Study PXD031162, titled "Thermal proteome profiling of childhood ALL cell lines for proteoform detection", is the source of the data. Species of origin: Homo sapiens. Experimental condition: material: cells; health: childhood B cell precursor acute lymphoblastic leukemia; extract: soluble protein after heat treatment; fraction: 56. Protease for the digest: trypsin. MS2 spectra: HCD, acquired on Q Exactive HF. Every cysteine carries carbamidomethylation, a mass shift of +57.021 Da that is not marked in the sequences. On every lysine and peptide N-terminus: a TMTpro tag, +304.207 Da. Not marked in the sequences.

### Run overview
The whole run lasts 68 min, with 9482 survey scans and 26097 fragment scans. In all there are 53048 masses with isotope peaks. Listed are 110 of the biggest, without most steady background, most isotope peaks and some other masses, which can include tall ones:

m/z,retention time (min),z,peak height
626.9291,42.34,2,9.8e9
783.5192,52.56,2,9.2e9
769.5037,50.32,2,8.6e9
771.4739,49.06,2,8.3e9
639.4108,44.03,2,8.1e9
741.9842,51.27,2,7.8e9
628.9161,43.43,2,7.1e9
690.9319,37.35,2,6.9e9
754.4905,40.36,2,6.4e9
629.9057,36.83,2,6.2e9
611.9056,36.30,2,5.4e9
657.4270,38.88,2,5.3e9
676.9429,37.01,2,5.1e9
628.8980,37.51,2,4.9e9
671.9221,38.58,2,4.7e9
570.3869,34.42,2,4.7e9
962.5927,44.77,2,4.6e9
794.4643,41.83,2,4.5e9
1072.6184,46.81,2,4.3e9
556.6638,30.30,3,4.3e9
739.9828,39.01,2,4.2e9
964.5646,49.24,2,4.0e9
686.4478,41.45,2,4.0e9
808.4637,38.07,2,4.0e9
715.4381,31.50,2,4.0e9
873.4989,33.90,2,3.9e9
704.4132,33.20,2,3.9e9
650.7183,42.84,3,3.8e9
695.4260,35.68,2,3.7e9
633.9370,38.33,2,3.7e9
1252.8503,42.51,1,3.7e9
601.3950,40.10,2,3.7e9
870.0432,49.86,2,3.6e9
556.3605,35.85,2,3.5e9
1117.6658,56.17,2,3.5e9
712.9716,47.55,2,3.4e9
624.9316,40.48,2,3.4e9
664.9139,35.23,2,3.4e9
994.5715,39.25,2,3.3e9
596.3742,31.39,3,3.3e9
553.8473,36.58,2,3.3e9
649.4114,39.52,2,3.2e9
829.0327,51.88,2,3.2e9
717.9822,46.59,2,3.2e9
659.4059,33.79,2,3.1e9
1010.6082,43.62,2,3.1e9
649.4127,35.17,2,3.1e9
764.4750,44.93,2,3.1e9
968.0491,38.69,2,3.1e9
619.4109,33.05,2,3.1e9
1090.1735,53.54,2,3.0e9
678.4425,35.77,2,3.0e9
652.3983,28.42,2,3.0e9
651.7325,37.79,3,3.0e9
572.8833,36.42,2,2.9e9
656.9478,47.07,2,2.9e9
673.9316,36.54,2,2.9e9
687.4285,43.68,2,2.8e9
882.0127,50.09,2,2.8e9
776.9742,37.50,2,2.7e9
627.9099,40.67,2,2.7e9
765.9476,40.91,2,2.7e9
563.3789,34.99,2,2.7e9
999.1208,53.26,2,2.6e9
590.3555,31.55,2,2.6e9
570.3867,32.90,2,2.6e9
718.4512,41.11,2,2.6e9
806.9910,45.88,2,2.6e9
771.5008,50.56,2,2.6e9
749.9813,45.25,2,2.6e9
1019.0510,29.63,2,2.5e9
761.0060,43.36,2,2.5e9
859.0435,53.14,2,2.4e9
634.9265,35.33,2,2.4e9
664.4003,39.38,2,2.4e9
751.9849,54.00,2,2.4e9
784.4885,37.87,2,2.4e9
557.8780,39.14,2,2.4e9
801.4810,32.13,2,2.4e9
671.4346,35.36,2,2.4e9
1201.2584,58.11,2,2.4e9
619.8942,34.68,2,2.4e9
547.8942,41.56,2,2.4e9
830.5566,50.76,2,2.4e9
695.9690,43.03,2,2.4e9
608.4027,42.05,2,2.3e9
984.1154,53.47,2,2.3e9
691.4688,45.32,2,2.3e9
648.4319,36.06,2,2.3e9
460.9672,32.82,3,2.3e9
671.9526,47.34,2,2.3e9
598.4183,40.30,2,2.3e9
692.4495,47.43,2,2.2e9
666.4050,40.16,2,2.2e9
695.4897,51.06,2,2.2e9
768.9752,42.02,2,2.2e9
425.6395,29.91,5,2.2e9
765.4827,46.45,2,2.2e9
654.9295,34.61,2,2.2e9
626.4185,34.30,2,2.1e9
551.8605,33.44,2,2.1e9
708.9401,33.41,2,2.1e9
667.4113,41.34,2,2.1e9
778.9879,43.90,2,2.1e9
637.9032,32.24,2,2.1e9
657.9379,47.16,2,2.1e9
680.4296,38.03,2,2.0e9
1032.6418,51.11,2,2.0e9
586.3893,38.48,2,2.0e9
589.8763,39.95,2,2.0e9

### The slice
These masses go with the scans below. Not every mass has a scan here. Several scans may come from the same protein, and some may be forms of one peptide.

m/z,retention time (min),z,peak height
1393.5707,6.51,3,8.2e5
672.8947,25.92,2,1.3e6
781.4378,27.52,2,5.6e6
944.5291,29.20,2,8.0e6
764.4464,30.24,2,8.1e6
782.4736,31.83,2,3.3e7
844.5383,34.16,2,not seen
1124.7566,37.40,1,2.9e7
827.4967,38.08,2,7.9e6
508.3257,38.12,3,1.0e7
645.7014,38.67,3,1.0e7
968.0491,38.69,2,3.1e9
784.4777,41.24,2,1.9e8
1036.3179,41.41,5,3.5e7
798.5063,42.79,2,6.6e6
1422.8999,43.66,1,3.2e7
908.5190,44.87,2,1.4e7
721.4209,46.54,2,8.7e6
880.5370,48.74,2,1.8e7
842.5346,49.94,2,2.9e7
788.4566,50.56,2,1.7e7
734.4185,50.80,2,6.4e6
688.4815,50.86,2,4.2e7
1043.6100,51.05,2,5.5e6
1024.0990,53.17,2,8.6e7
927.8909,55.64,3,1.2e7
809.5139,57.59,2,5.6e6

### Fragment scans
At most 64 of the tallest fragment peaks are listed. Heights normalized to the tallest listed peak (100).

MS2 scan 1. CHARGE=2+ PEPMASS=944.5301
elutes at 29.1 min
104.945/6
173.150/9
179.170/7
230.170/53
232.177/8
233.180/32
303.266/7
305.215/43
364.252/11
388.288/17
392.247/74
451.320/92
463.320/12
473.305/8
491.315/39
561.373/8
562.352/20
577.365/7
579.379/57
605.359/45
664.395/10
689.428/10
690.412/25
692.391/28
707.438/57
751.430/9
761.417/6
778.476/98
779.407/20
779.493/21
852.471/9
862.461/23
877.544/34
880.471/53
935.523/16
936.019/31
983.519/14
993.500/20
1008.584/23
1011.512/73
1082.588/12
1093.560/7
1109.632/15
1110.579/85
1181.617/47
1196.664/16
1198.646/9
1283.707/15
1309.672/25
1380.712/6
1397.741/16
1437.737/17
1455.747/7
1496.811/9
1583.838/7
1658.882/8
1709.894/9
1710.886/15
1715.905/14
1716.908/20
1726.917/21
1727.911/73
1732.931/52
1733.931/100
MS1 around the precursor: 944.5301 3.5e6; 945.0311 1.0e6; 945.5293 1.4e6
Interpreted peaks: y1 +K 451.320; y2 +Q 579.379; y3 +Q 707.438; y4 +A 778.476; y5 +V 877.544; y6 +M 1008.584; y7 +T 1109.632; y8 +S 1196.664; y9 +S 1283.707; y10 +N 1397.741; y11 +V 1496.811; b1 +S 392.247; b2 +V 491.315; b3 +N 605.359; b4 +S 692.391; b6 +ST 880.471; b7 +M 1011.512; b8 +V 1110.579; b9 +A 1181.617; b10 +Q 1309.672; b11 +Q 1437.737; y2-H2O 561.373; y2-NH3 562.352; y3-H2O 689.428; y3-NH3 690.412; y10-NH3 1380.712; b2-H2O 473.305; b5-H2O 761.417; b6-H2O 862.461; b7-H2O 993.500; b8-NH3 1093.560; a1 364.252; a2 463.320; a3 577.365; a4 664.395; a6 852.471; a7 983.519; a8 1082.588; parent-H2O++ 935.523; parent-NH3++ 936.019; cleaved tag 305.215
Candidates:
- SVNSSTMVAQQK | very high

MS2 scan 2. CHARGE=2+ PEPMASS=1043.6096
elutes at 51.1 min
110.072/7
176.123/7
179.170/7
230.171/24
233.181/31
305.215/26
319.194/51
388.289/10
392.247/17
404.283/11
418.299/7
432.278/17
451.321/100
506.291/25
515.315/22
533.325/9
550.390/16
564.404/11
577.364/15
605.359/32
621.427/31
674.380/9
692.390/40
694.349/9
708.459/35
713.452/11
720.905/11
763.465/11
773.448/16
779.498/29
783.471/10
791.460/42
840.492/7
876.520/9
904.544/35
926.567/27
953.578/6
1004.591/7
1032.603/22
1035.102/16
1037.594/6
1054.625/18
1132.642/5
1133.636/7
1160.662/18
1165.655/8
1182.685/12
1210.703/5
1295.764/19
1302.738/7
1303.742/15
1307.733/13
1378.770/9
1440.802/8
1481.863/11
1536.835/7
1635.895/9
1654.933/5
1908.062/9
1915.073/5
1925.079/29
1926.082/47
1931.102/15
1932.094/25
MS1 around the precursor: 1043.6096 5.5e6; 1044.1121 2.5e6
Interpreted peaks: y1 +K 451.321; y2 +L 564.404; y3 +G 621.427; y4 +S 708.459; y5 +A 779.498; y6 +F 926.567; y7 +Q 1054.625; y8 +Q 1182.685; y9 +L 1295.764; y11 +SV 1481.863; b1 +S 392.247; b2 +N 506.291; b3 +V 605.359; b4 +S 692.390; b5 +V 791.460; b6 +L 904.544; b7 +Q 1032.603; b8 +Q 1160.662; b9 +F 1307.733; b10 +A 1378.770; b13 +SGL 1635.895; y7-NH3 1037.594; y8-NH3 1165.655; b4-H2O 674.380; b5-H2O 773.448; a3 577.364; a5 763.465; parent-NH3++ 1035.102; cleaved tag 305.215
Candidates:
- SNVSVLQQFASGLK | very high

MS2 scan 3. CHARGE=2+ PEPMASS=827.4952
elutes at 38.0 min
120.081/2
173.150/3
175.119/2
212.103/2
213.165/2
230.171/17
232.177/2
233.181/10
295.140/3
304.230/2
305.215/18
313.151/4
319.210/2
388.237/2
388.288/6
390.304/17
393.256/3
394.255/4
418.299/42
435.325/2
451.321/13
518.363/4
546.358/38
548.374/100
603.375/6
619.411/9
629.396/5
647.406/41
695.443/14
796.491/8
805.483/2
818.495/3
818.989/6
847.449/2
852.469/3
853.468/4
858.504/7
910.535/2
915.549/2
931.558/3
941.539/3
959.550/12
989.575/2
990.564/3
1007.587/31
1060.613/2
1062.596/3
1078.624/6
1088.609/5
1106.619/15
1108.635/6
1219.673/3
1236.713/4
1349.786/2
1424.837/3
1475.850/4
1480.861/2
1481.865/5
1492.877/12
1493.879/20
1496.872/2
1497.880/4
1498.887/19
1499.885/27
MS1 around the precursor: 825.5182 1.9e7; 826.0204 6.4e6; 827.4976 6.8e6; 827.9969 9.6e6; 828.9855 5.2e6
Interpreted peaks: y1 +K 451.321; y2 +P 548.374; y3 +F 695.443; y4 +T 796.491; y5 +N 910.535; y6 +P 1007.587; y7 +T 1108.635; b1 +L 418.299; b2 +Q 546.358; b3 +T 647.406; b5 +PN 858.504; b6 +T 959.550; b7 +F 1106.619; y6-H2O 989.575; y6-NH3 990.564; y8-NH3 1219.673; b3-H2O 629.396; b6-H2O 941.539; b7-H2O 1088.609; a1 390.304; a2 518.363; a3 619.411; a6 931.558; a7 1078.624; parent-H2O++ 818.495; parent-NH3++ 818.989; internal-PN 212.103; internal-TPN-H2O 295.140; internal-TPN 313.151; F immonium 120.081; cleaved tag 305.215
Candidates:
- LQTPNTFPK | very high

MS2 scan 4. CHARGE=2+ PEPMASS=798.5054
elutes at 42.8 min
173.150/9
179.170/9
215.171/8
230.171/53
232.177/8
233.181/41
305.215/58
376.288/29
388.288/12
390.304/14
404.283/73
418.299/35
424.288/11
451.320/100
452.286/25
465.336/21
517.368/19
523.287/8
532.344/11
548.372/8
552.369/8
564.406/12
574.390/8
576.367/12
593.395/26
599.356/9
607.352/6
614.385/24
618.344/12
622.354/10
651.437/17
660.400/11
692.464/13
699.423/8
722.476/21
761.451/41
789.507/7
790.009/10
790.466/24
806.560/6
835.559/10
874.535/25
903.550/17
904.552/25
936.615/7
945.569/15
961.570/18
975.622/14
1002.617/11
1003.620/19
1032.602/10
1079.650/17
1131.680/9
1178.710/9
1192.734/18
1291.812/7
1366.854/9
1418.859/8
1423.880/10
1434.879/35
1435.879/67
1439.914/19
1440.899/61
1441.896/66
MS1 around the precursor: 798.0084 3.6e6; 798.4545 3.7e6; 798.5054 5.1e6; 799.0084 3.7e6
Interpreted peaks: y1 +K 451.320; y2 +L 564.406; y3 +S 651.437; y4 +A 722.476; y5 +I 835.559; y6 +T 936.615; y8 +NQ 1178.710; b1 +L 418.299; b2 +N 532.344; b3 +Q 660.400; b4 +T 761.451; b5 +I 874.535; b6 +A 945.569; b7 +S 1032.602; a1 390.304; parent-H2O++ 789.507; cleaved tag 305.215; parent-H2O++ isotope 790.009
Candidates:
- LNQTIASLK | very high

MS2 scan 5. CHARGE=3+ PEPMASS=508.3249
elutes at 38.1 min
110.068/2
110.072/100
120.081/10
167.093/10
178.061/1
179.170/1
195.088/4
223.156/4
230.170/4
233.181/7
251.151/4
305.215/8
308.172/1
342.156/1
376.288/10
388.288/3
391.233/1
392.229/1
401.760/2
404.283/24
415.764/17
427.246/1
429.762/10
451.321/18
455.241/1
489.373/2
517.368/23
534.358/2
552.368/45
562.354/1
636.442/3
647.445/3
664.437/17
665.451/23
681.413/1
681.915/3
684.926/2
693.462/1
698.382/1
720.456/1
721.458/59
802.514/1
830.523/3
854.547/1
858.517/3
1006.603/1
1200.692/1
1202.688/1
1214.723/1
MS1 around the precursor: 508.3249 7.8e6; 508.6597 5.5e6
Interpreted peaks: y1 +K 451.321; y2 +T 552.368; y3 +L 665.451; y4 +H 802.514; y4++ 401.760; y6 +FG 1006.603; b1 +V 404.283; b2 +L 517.368; b3 +F 664.437; b4 +G 721.458; b5 +H 858.517; b5++ 429.762; y2-H2O 534.358; y3-H2O 647.445; a1 376.288; a2 489.373; a3 636.442; a4 693.462; a5 830.523; internal-GH-CO 167.093; internal-GH 195.088; internal-HL-CO 223.156; internal-HL 251.151; internal-GHL 308.172; internal-FGH 342.156; internal-LFGH 455.241; H immonium 110.072; F immonium 120.081; cleaved tag 305.215
Candidates:
- VLFGHLTK | very high

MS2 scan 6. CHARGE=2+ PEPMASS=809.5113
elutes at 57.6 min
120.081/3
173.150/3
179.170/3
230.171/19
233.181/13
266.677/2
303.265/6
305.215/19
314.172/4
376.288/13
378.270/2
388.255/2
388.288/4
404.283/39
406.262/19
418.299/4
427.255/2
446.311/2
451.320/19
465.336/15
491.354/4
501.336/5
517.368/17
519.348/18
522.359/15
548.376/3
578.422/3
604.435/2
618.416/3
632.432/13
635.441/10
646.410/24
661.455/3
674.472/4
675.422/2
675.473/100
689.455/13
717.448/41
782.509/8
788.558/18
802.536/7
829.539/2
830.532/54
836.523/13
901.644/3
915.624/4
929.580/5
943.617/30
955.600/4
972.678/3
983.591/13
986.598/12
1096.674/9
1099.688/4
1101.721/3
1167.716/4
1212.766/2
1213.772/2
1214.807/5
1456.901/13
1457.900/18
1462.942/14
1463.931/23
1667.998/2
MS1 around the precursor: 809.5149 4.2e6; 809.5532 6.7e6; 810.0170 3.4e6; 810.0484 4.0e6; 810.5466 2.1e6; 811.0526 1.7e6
Interpreted peaks: y1 +K 451.320; y2 +A 522.359; y3 +L 635.441; y4 +F 782.509; y5 +F 929.580; y6 +G 986.598; y7 +L 1099.688; y8 +L 1212.766; b1 +T 406.262; b2 +L 519.348; b3 +L 632.432; b4 +G 689.455; b5 +F 836.523; b6 +F 983.591; b7 +L 1096.674; b8 +A 1167.716; y3-NH3 618.416; b2-H2O 501.336; a1 378.270; a2 491.354; a3 604.435; a4 661.455; a6 955.600; F immonium 120.081; cleaved tag 305.215; y8 isotope 1213.772
Candidates:
- TLLGFFLAK | high

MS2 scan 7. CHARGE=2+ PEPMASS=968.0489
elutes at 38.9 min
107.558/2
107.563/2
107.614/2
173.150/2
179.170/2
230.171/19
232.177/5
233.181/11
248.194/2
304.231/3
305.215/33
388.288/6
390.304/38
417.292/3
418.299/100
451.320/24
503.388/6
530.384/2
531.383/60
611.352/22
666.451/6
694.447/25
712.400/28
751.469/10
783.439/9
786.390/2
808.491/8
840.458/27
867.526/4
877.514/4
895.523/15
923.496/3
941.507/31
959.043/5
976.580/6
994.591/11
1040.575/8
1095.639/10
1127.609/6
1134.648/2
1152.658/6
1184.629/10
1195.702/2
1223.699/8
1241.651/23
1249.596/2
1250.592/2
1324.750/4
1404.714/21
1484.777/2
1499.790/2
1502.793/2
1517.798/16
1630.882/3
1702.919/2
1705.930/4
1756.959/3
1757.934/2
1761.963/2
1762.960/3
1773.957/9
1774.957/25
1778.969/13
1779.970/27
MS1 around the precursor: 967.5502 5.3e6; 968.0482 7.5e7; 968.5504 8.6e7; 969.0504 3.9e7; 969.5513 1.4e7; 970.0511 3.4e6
Interpreted peaks: y1 +K 451.320; y2 +C 611.352; y3 +T 712.400; y4 +A 783.439; y5 +G 840.458; y6 +T 941.507; y7 +V 1040.575; y8 +S 1127.609; y9 +G 1184.629; y10 +G 1241.651; y11 +Y 1404.714; y12 +I 1517.798; b1 +I 418.299; b2 +I 531.383; b3 +Y 694.447; b4 +G 751.469; b5 +G 808.491; b6 +S 895.523; b7 +V 994.591; b8 +T 1095.639; b9 +G 1152.658; b10 +A 1223.699; b11 +T 1324.750; b12 +C 1484.777; y6-H2O 923.496; y12-H2O 1499.790; b6-H2O 877.514; b7-H2O 976.580; b9-H2O 1134.648; a1 390.304; a2 503.388; a3 666.451; a6 867.526; a10 1195.702; parent-H2O++ 959.043; cleaved tag 305.215
Candidates:
- IIYGGSVTGATCK | very high

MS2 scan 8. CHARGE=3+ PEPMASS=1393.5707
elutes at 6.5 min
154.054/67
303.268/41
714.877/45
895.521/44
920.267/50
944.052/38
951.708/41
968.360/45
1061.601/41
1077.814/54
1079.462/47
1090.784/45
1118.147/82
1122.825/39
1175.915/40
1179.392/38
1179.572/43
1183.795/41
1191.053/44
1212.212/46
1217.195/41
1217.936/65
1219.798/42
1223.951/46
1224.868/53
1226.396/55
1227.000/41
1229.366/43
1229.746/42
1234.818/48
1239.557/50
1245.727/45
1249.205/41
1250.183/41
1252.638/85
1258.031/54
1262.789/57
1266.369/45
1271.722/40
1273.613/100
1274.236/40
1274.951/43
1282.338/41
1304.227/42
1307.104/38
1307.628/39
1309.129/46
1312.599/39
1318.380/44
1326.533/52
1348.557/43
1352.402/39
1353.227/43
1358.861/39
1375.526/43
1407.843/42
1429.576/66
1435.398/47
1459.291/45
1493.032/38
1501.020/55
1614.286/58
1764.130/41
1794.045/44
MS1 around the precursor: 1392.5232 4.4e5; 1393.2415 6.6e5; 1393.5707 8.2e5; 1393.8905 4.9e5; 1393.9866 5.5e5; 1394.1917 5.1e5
Interpreted peaks: nothing assigned
Candidates: unknown

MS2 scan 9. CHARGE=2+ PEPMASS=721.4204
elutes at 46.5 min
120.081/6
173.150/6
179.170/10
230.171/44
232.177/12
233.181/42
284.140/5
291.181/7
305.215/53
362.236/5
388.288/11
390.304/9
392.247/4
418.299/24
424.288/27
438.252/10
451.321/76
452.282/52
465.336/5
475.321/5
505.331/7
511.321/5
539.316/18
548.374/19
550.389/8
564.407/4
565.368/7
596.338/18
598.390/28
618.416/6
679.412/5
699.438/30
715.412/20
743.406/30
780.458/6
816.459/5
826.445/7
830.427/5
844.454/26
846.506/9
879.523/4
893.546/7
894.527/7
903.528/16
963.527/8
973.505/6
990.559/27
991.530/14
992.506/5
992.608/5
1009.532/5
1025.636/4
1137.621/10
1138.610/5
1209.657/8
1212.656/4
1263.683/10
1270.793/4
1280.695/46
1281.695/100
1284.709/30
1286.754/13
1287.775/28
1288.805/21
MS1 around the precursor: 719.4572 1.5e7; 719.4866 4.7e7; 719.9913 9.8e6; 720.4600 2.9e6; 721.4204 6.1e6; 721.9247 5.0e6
Interpreted peaks: y1 +K 451.321; y2 +F 598.390; y3 +T 699.438; y4 +F 846.506; y5 +G 903.528; y6 +S 990.559; b1 +F 452.282; b2 +S 539.316; b3 +G 596.338; b4 +F 743.406; b5 +T 844.454; b6 +F 991.530; b5-H2O 826.445; b6-H2O 973.505; a1 424.288; a2 511.321; a4 715.412; a5 816.459; a6 963.527; F immonium 120.081; cleaved tag 305.215
Candidates:
- FSGFTFK | very high

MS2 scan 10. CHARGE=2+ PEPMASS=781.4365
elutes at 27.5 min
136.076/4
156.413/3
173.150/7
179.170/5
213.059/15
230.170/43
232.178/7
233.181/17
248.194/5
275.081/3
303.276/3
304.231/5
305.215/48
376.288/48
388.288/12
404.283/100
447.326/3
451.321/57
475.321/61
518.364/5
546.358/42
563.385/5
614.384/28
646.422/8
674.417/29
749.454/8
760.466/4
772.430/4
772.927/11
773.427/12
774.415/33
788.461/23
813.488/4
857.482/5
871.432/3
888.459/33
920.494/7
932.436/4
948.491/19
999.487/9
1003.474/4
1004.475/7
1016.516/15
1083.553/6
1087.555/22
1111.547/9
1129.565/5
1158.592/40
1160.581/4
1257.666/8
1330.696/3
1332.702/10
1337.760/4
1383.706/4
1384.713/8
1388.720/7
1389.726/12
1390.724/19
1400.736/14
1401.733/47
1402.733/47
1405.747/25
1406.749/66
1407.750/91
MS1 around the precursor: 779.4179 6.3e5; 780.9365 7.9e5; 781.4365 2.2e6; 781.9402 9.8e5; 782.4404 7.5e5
Interpreted peaks: y1 +K 451.321; y2 +Y 614.384; y3 +C 774.415; y4 +N 888.459; y5 +Q 1016.516; y6 +A 1087.555; y7 +A 1158.592; b1 +V 404.283; b2 +A 475.321; b3 +A 546.358; b4 +Q 674.417; b5 +N 788.461; b6 +C 948.491; b7 +Y 1111.547; y4-NH3 871.432; y5-NH3 999.487; a1 376.288; a2 447.326; a3 518.364; a4 646.422; a5 760.466; a6 920.494; a7 1083.553; parent-H2O++ 772.430; parent-NH3++ 772.927; internal-NC 275.081; Y immonium 136.076; cleaved tag 305.215; parent-NH3++ isotope 773.427
Candidates:
- VAAQNCYK | very high

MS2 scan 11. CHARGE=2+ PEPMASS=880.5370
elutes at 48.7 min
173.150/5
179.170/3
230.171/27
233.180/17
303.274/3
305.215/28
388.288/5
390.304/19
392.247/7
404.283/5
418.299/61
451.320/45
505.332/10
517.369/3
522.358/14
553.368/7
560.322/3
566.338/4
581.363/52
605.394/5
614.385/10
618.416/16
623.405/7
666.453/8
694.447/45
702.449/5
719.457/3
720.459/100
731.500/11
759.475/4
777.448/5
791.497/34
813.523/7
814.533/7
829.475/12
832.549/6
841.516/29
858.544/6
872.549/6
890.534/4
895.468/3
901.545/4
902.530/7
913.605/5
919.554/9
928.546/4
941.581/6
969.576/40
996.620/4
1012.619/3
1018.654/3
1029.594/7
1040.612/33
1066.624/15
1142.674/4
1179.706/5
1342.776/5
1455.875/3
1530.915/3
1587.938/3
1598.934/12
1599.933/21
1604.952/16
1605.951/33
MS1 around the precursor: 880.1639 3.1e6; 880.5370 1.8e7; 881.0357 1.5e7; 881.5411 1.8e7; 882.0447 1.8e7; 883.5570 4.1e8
Interpreted peaks: y1 +K 451.320; y2 +A 522.358; y3 +T 623.405; y4 +P 720.459; y5 +A 791.497; y6 +Q 919.554; y7 +F 1066.624; y8 +L 1179.706; y9 +Y 1342.776; b1 +L 418.299; b2 +Y 581.363; b3 +L 694.447; b4 +F 841.516; b5 +Q 969.576; b6 +A 1040.612; y2-NH3 505.332; y3-H2O 605.394; y4-H2O 702.449; y6-H2O 901.545; y6-NH3 902.530; a1 390.304; a2 553.368; a3 666.453; a4 813.523; a5 941.581; a6 1012.619; cleaved tag 305.215; a4 isotope 814.533
Candidates:
- LYLFQAPTAK | very high

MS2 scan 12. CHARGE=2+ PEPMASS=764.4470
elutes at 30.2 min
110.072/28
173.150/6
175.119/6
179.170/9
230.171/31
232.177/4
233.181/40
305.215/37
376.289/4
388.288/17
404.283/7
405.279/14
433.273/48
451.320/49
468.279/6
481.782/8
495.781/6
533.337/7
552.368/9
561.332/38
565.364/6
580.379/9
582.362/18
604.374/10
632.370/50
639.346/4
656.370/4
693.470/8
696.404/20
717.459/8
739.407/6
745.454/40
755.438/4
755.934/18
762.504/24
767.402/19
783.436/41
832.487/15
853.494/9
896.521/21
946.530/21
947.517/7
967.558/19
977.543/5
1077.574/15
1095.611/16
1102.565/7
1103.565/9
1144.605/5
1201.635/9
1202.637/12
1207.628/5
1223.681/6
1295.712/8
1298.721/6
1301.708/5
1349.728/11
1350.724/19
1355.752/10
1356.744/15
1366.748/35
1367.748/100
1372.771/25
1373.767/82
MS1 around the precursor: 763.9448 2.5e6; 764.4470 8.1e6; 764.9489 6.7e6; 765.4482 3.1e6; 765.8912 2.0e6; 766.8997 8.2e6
Interpreted peaks: y1 +K 451.320; y2 +M 582.362; y3 +N 696.404; y4 +S 783.436; y5 +L 896.521; y6 +A 967.558; y7 +Q 1095.611; b1 +Q 433.273; b2 +Q 561.332; b3 +A 632.370; b4 +L 745.454; b5 +S 832.487; b6 +N 946.530; b7 +M 1077.574; a1 405.279; a2 533.337; a3 604.374; a4 717.459; parent-H2O++ 755.438; parent-NH3++ 755.934; cleaved tag 305.215
Candidates:
- QQALSNMK | very high

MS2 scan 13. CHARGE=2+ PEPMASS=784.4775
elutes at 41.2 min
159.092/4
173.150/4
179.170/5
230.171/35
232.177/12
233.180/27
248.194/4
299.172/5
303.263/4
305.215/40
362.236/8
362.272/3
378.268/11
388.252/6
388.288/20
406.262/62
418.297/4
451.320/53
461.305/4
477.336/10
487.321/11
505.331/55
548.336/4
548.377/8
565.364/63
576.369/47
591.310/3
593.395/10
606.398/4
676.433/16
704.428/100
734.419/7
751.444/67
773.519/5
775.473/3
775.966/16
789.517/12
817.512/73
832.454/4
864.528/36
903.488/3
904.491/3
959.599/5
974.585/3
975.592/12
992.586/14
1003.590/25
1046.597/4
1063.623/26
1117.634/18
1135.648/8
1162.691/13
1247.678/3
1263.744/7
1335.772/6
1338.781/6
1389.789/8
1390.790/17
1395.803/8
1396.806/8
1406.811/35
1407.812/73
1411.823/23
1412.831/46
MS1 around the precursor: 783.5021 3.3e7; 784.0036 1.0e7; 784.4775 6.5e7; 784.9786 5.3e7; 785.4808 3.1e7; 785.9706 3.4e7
Interpreted peaks: y1 +K 451.320; y2 +N 565.364; y3 +W 751.444; y4 +L 864.528; y5 +Q 992.586; y6 +A 1063.623; y7 +V 1162.691; b1 +T 406.262; b2 +V 505.331; b3 +A 576.369; b4 +Q 704.428; b5 +L 817.512; b6 +W 1003.590; b7 +N 1117.634; y2-NH3 548.336; y3-NH3 734.419; y6-NH3 1046.597; b2-H2O 487.321; a1 378.268; a2 477.336; a3 548.377; a4 676.433; a5 789.517; a6 975.592; parent-H2O++ 775.473; parent-NH3++ 775.966; internal-VAQ 299.172; W immonium 159.092; cleaved tag 305.215
Candidates:
- TVAQLWNK | very high

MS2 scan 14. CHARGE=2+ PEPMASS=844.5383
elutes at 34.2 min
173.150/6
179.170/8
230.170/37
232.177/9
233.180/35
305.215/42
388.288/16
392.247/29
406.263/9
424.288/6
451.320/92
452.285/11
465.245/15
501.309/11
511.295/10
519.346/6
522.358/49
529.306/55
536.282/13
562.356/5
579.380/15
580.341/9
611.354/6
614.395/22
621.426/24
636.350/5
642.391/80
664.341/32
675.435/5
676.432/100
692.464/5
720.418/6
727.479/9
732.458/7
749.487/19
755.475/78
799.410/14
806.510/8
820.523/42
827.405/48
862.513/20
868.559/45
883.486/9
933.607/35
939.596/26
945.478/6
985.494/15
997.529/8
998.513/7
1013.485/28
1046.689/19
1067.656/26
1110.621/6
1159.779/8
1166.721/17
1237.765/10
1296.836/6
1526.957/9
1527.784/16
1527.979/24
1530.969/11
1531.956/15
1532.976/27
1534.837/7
Interpreted peaks: y1 +K 451.320; y2 +A 522.358; y3 +V 621.426; y4 +Q 749.487; y5 +A 820.523; y6 +I 933.607; y7 +I 1046.689; y8 +L 1159.779; y9 +H 1296.836; b1 +S 392.247; b2 +H 529.306; b3 +L 642.391; b4 +I 755.475; b5 +I 868.559; b6 +A 939.596; b7 +Q 1067.656; b8 +V 1166.721; b9 +A 1237.765; y4-NH3 732.458; b2-H2O 511.295; a2 501.309; a3 614.395; a4 727.479; cleaved tag 305.215
Candidates:
- SHLIIAQVAK | very high

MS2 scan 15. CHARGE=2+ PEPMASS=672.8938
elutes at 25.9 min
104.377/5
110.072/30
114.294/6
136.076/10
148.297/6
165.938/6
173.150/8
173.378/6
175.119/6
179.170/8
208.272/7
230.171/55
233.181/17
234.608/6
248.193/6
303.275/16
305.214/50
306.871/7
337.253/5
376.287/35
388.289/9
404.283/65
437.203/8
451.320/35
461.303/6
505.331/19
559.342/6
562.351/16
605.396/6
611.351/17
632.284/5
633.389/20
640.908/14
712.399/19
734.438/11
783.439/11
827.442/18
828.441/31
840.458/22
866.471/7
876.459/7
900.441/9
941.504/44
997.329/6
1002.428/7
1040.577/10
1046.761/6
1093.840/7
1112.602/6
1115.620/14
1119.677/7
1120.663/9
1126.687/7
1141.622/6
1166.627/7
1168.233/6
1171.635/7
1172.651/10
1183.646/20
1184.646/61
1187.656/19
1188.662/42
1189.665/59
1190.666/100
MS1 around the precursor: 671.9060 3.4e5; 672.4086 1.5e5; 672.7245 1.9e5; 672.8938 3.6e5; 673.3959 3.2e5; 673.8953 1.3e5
Relative to scan 7, this peptide measures about 590.31 Da lighter. Recurring here: that scan's y1, y2, y3, y4, y5 and y6. Shifted by that mass: scan 7's b7 to 404.283 (b1 here), b8 to 505.331 (b2 here), b9 to 562.351 (b3 here), b10 to 633.389 (b4 here), b11 to 734.438 (b5 here).
Interpreted peaks: y1 +K 451.320; y2 +C 611.351; y3 +T 712.399; y4 +A 783.439; y5 +G 840.458; y6 +T 941.504; b1 +V 404.283; b2 +T 505.331; b3 +G 562.351; b4 +A 633.389; b5 +T 734.438; b6-H2O 876.459; a1 376.287; a4 605.396; cleaved tag 305.214
Candidates:
- VTGATCK | very high

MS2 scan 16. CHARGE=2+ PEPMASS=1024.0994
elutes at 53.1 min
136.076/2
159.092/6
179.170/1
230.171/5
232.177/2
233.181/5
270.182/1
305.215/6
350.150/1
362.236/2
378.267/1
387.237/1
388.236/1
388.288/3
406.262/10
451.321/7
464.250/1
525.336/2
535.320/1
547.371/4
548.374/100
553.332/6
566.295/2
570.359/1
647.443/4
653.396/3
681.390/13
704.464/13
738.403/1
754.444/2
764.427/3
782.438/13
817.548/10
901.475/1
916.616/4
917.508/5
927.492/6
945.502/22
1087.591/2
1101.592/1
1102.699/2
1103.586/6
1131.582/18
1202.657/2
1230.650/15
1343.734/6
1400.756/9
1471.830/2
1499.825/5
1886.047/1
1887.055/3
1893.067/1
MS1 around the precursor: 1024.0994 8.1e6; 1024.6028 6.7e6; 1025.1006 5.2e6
Interpreted peaks: y1 +K 451.321; y2 +P 548.374; y3 +V 647.443; y4 +G 704.464; y5 +L 817.548; y6 +V 916.616; y7 +W 1102.699; b1 +T 406.262; b2 +F 553.332; b3 +Q 681.390; b4 +T 782.438; b5 +Y 945.502; b6 +W 1131.582; b7 +V 1230.650; b8 +L 1343.734; b9 +G 1400.756; b10 +V 1499.825; b2-H2O 535.320; b4-H2O 764.427; b5-H2O 927.492; a1 378.267; a2 525.336; a3 653.396; a4 754.444; a5 917.508; a6 1103.586; a7 1202.657; a10 1471.830; internal-VLG 270.182; internal-YW 350.150; Y immonium 136.076; W immonium 159.092; cleaved tag 305.215
Candidates:
- TFQTYWVLGVPK | very high

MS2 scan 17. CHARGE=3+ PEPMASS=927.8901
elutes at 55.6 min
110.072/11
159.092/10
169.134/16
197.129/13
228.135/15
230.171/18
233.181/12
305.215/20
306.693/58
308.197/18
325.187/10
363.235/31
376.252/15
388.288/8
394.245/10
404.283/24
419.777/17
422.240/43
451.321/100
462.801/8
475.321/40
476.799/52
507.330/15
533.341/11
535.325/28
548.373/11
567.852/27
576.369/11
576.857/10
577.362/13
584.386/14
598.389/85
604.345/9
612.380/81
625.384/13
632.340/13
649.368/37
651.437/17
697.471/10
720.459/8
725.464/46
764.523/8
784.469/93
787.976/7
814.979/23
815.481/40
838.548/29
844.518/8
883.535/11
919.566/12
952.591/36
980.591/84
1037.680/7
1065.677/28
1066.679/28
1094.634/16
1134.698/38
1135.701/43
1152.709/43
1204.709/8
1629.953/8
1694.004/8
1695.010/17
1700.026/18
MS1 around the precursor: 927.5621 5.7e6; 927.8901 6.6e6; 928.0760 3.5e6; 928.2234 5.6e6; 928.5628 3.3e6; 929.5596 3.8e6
Interpreted peaks: y1 +K 451.321; y2 +F 598.389; y3 +W 784.469; y4 +V 883.535; y5 +P 980.591; y6 +N 1094.634; y11++ 814.979; b1 +V 404.283; b2 +A 475.321; b3 +H 612.380; b3++ 306.693; b4 +I 725.464; b4++ 363.235; b5 +L 838.548; b5++ 419.777; b6 +N 952.591; b6++ 476.799; b7 +I 1065.677; b7++ 533.341; b8 +S 1152.709; b8++ 576.857; b9++ +P 625.384; b8-H2O 1134.698; b8-H2O++ 567.852; a3 584.386; a4 697.471; a7 1037.680; internal-PV-CO 169.134; internal-PV 197.129; internal-LN 228.135; internal-PPL 308.197; internal-PLN 325.187; internal-PPLN 422.240; internal-PPLNL 535.325; internal-PPLNLN 649.368; H immonium 110.072; W immonium 159.092; cleaved tag 305.215; b8++ isotope 577.362; y11++ isotope 815.481; b7 isotope 1066.679; b8-H2O isotope 1135.701
Candidates:
- VAHILNISPPLNLNPVWFK as its M+1 isotope | high

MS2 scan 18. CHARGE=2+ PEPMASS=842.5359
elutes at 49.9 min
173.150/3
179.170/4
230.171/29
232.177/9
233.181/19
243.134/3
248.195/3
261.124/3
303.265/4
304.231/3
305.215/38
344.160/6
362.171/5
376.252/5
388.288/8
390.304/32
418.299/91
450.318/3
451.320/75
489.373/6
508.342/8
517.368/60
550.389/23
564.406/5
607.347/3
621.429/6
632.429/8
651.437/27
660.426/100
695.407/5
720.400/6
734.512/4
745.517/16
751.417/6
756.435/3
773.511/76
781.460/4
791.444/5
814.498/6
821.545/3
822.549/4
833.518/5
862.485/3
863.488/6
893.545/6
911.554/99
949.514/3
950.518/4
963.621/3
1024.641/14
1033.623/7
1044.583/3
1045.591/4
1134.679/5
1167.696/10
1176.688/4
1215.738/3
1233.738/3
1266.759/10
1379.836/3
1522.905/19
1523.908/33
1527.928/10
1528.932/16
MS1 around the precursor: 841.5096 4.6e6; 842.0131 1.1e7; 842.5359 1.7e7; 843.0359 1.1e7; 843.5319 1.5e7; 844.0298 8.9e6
Interpreted peaks: y1 +K 451.320; y2 +V 550.389; y3 +T 651.437; y4 +Y 814.498; y5 +P 911.554; y6 +L 1024.641; y7 +E(me) 1167.696; y8 +V 1266.759; b1 +L 418.299; b2 +V 517.368; b3 +E(me) 660.426; b4 +L 773.511; b6 +PY 1033.623; b7 +T 1134.679; b8 +V 1233.738; y5-H2O 893.545; b8-H2O 1215.738; a1 390.304; a2 489.373; a3 632.429; a4 745.517; internal-VE(me) 243.134; internal-PY 261.124; internal-PYT-H2O 344.160; internal-PYT 362.171; cleaved tag 305.215
Candidates:
- LVE(me)LPYTVK | high

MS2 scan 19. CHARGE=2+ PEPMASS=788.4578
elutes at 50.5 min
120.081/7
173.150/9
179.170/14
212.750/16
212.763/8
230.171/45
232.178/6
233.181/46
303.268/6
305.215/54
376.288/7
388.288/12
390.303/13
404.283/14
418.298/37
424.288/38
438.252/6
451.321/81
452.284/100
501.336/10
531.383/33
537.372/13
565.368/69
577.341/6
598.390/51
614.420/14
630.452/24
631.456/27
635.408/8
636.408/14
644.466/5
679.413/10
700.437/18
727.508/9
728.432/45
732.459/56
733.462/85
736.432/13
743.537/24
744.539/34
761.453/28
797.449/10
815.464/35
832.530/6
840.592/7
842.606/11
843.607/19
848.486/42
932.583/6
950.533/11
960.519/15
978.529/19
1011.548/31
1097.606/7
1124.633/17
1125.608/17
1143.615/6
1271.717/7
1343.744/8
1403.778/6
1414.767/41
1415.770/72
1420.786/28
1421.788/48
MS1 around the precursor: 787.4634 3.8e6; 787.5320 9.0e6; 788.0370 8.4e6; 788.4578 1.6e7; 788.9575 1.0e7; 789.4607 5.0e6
Interpreted peaks: y1 +K 451.321; y2 +F 598.390; y3 +Y 761.453; y4 +S 848.486; y5 +Y 1011.548; y6 +L 1124.633; b1 +F 452.284; b2 +L 565.368; b3 +Y 728.432; b4 +S 815.464; b5 +Y 978.529; b4-H2O 797.449; b5-H2O 960.519; a1 424.288; a2 537.372; a3 700.437; a5 950.533; F immonium 120.081; cleaved tag 305.215
Candidates:
- FLYSYFK | very high

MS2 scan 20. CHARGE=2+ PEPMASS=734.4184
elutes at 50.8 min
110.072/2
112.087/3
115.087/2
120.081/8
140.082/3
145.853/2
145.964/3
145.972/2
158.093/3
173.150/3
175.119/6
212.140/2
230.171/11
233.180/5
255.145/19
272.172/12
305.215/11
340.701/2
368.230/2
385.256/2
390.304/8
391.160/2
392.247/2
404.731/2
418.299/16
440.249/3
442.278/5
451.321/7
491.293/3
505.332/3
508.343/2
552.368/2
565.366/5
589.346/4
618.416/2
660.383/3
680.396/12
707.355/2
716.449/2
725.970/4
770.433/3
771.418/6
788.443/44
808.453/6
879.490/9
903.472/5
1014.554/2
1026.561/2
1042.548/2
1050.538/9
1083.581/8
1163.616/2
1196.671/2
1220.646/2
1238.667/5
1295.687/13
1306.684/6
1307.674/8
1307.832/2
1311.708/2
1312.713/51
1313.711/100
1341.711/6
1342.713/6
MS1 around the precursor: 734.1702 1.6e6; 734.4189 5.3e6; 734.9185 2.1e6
Interpreted peaks: y1 +R 175.119; y2 +P 272.172; y3 +L 385.256; y4 +G 442.278; y5 +F 589.346; y6 +A 660.383; y7 +Q 788.443; y8 +D 903.472; y9 +F 1050.538; b1 +L 418.299; b2 +F 565.366; b3 +D 680.396; b4 +Q 808.453; b5 +A 879.490; b6 +F 1026.561; b7 +G 1083.581; b8 +L 1196.671; y1-NH3 158.093; y2-NH3 255.145; y3-NH3 368.230; y7-NH3 771.418; a1 390.304; internal-FDQ 391.160; R-NH3 immonium 112.087; F immonium 120.081; cleaved tag 305.215
Candidates:
- LFDQAFGLPR | very high

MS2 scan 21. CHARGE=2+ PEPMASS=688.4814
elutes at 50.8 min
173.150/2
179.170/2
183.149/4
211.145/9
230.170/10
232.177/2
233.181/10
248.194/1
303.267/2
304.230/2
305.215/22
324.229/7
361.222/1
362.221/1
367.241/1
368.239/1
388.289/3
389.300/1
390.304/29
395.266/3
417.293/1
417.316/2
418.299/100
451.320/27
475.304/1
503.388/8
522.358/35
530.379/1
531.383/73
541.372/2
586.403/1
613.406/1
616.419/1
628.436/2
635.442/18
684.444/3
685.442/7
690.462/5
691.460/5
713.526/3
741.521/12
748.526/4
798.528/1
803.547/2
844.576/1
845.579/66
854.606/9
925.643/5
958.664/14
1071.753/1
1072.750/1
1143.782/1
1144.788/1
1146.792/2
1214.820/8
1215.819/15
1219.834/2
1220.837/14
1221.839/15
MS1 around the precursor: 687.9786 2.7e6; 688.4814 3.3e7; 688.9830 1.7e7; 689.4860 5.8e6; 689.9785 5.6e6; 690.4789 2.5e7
Interpreted peaks: y1 +K 451.320; y2 +A 522.358; y3 +I 635.442; y4 +L 748.526; y5 +P 845.579; y6 +I 958.664; b1 +I 418.299; b2 +I 531.383; b3 +P 628.436; b4 +L 741.521; b5 +I 854.606; b6 +A 925.643; a1 390.304; a2 503.388; a4 713.526; internal-IP-CO 183.149; internal-IP 211.145; internal-IPL 324.229; internal-PLIA 395.266; cleaved tag 305.215
Candidates:
- IIPLIAK | moderate
- IIPIIAK | very low

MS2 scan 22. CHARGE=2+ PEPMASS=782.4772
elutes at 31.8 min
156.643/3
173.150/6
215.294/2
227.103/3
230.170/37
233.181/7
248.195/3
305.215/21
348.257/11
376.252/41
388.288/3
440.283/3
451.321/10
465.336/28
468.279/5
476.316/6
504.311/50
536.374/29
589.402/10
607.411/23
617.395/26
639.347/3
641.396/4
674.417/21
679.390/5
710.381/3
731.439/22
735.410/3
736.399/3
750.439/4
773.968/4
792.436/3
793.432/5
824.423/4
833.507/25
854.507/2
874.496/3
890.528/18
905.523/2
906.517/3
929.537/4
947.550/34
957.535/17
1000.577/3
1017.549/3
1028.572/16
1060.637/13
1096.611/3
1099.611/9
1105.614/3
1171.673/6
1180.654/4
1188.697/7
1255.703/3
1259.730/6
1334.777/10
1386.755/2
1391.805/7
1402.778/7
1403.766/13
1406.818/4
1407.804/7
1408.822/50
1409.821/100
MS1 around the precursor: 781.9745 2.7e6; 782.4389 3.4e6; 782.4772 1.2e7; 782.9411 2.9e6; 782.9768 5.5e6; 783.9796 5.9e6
Interpreted peaks: nothing assigned
Candidates: unidentified

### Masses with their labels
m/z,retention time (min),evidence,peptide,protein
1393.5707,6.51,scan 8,unlabelled,-
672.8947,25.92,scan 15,VTGATCK,TPI1
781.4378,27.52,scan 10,VAAQNCYK,TPI1
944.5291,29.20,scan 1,SVNSSTMVAQQK,SEPTIN7
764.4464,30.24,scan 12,QQALSNMK,ARHGAP15
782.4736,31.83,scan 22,unlabelled,-
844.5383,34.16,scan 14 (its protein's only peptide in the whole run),SHLIIAQVAK,BTD (rests on one peptide)
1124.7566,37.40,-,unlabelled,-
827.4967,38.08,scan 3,LQTPNTFPK,NOLC1
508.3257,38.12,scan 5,VLFGHLTK,ARHGAP15
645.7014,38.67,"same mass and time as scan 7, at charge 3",IIYGGSVTGATCK,TPI1
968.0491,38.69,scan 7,IIYGGSVTGATCK,TPI1
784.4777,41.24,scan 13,TVAQLWNK,OSGEP
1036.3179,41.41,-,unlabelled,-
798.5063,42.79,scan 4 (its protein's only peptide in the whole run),LNQTIASLK,TRIM4 (rests on one peptide)
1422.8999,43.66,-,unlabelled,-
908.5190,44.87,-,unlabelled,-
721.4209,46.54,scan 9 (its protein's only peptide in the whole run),FSGFTFK,BLM (rests on one peptide)
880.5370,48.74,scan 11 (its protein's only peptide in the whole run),LYLFQAPTAK,PSD4 (rests on one peptide)
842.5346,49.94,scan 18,LVE(me)LPYTVK,OSGEP
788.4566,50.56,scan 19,FLYSYFK,LTA4H
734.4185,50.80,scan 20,LFDQAFGLPR,HSPB1
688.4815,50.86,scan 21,IIPLIAK (I or L uncertain),SEPTIN7 (or a close relative)
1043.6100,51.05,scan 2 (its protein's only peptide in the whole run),SNVSVLQQFASGLK,MTOR (rests on one peptide)
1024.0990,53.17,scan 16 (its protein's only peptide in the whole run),TFQTYWVLGVPK,PLD4 (rests on one peptide)
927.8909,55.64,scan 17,VAHILNISPPLNLNPVWFK as its M+1 isotope,HSDL2
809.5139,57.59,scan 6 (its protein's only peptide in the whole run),TLLGFFLAK,POLA1 (rests on one peptide)

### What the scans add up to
- Scans 1 and 21: 2 peptides of Septin-7 (SEPTIN7, Q16181). These scans cover residues 14-25 and 189-195 of its 437 residues. 1 of the peptides could also come from a close relative.
- Scans 5 and 12: 2 peptides of Rho GTPase-activating protein 15 (ARHGAP15, Q53QZ3). These scans cover residues 122-129 and 408-415 of its 475 residues.
- Scans 7, 10 and 15: 3 peptides of Triosephosphate isomerase (TPI1, P60174). These scans cover residues 62-69 and 207-219 of its 249 residues.
- Scans 13 and 18: 2 peptides of tRNA N6-adenosine threonylcarbamoyltransferase (OSGEP, Q9NPF4). These scans cover residues 95-102 and 190-198 of its 335 residues.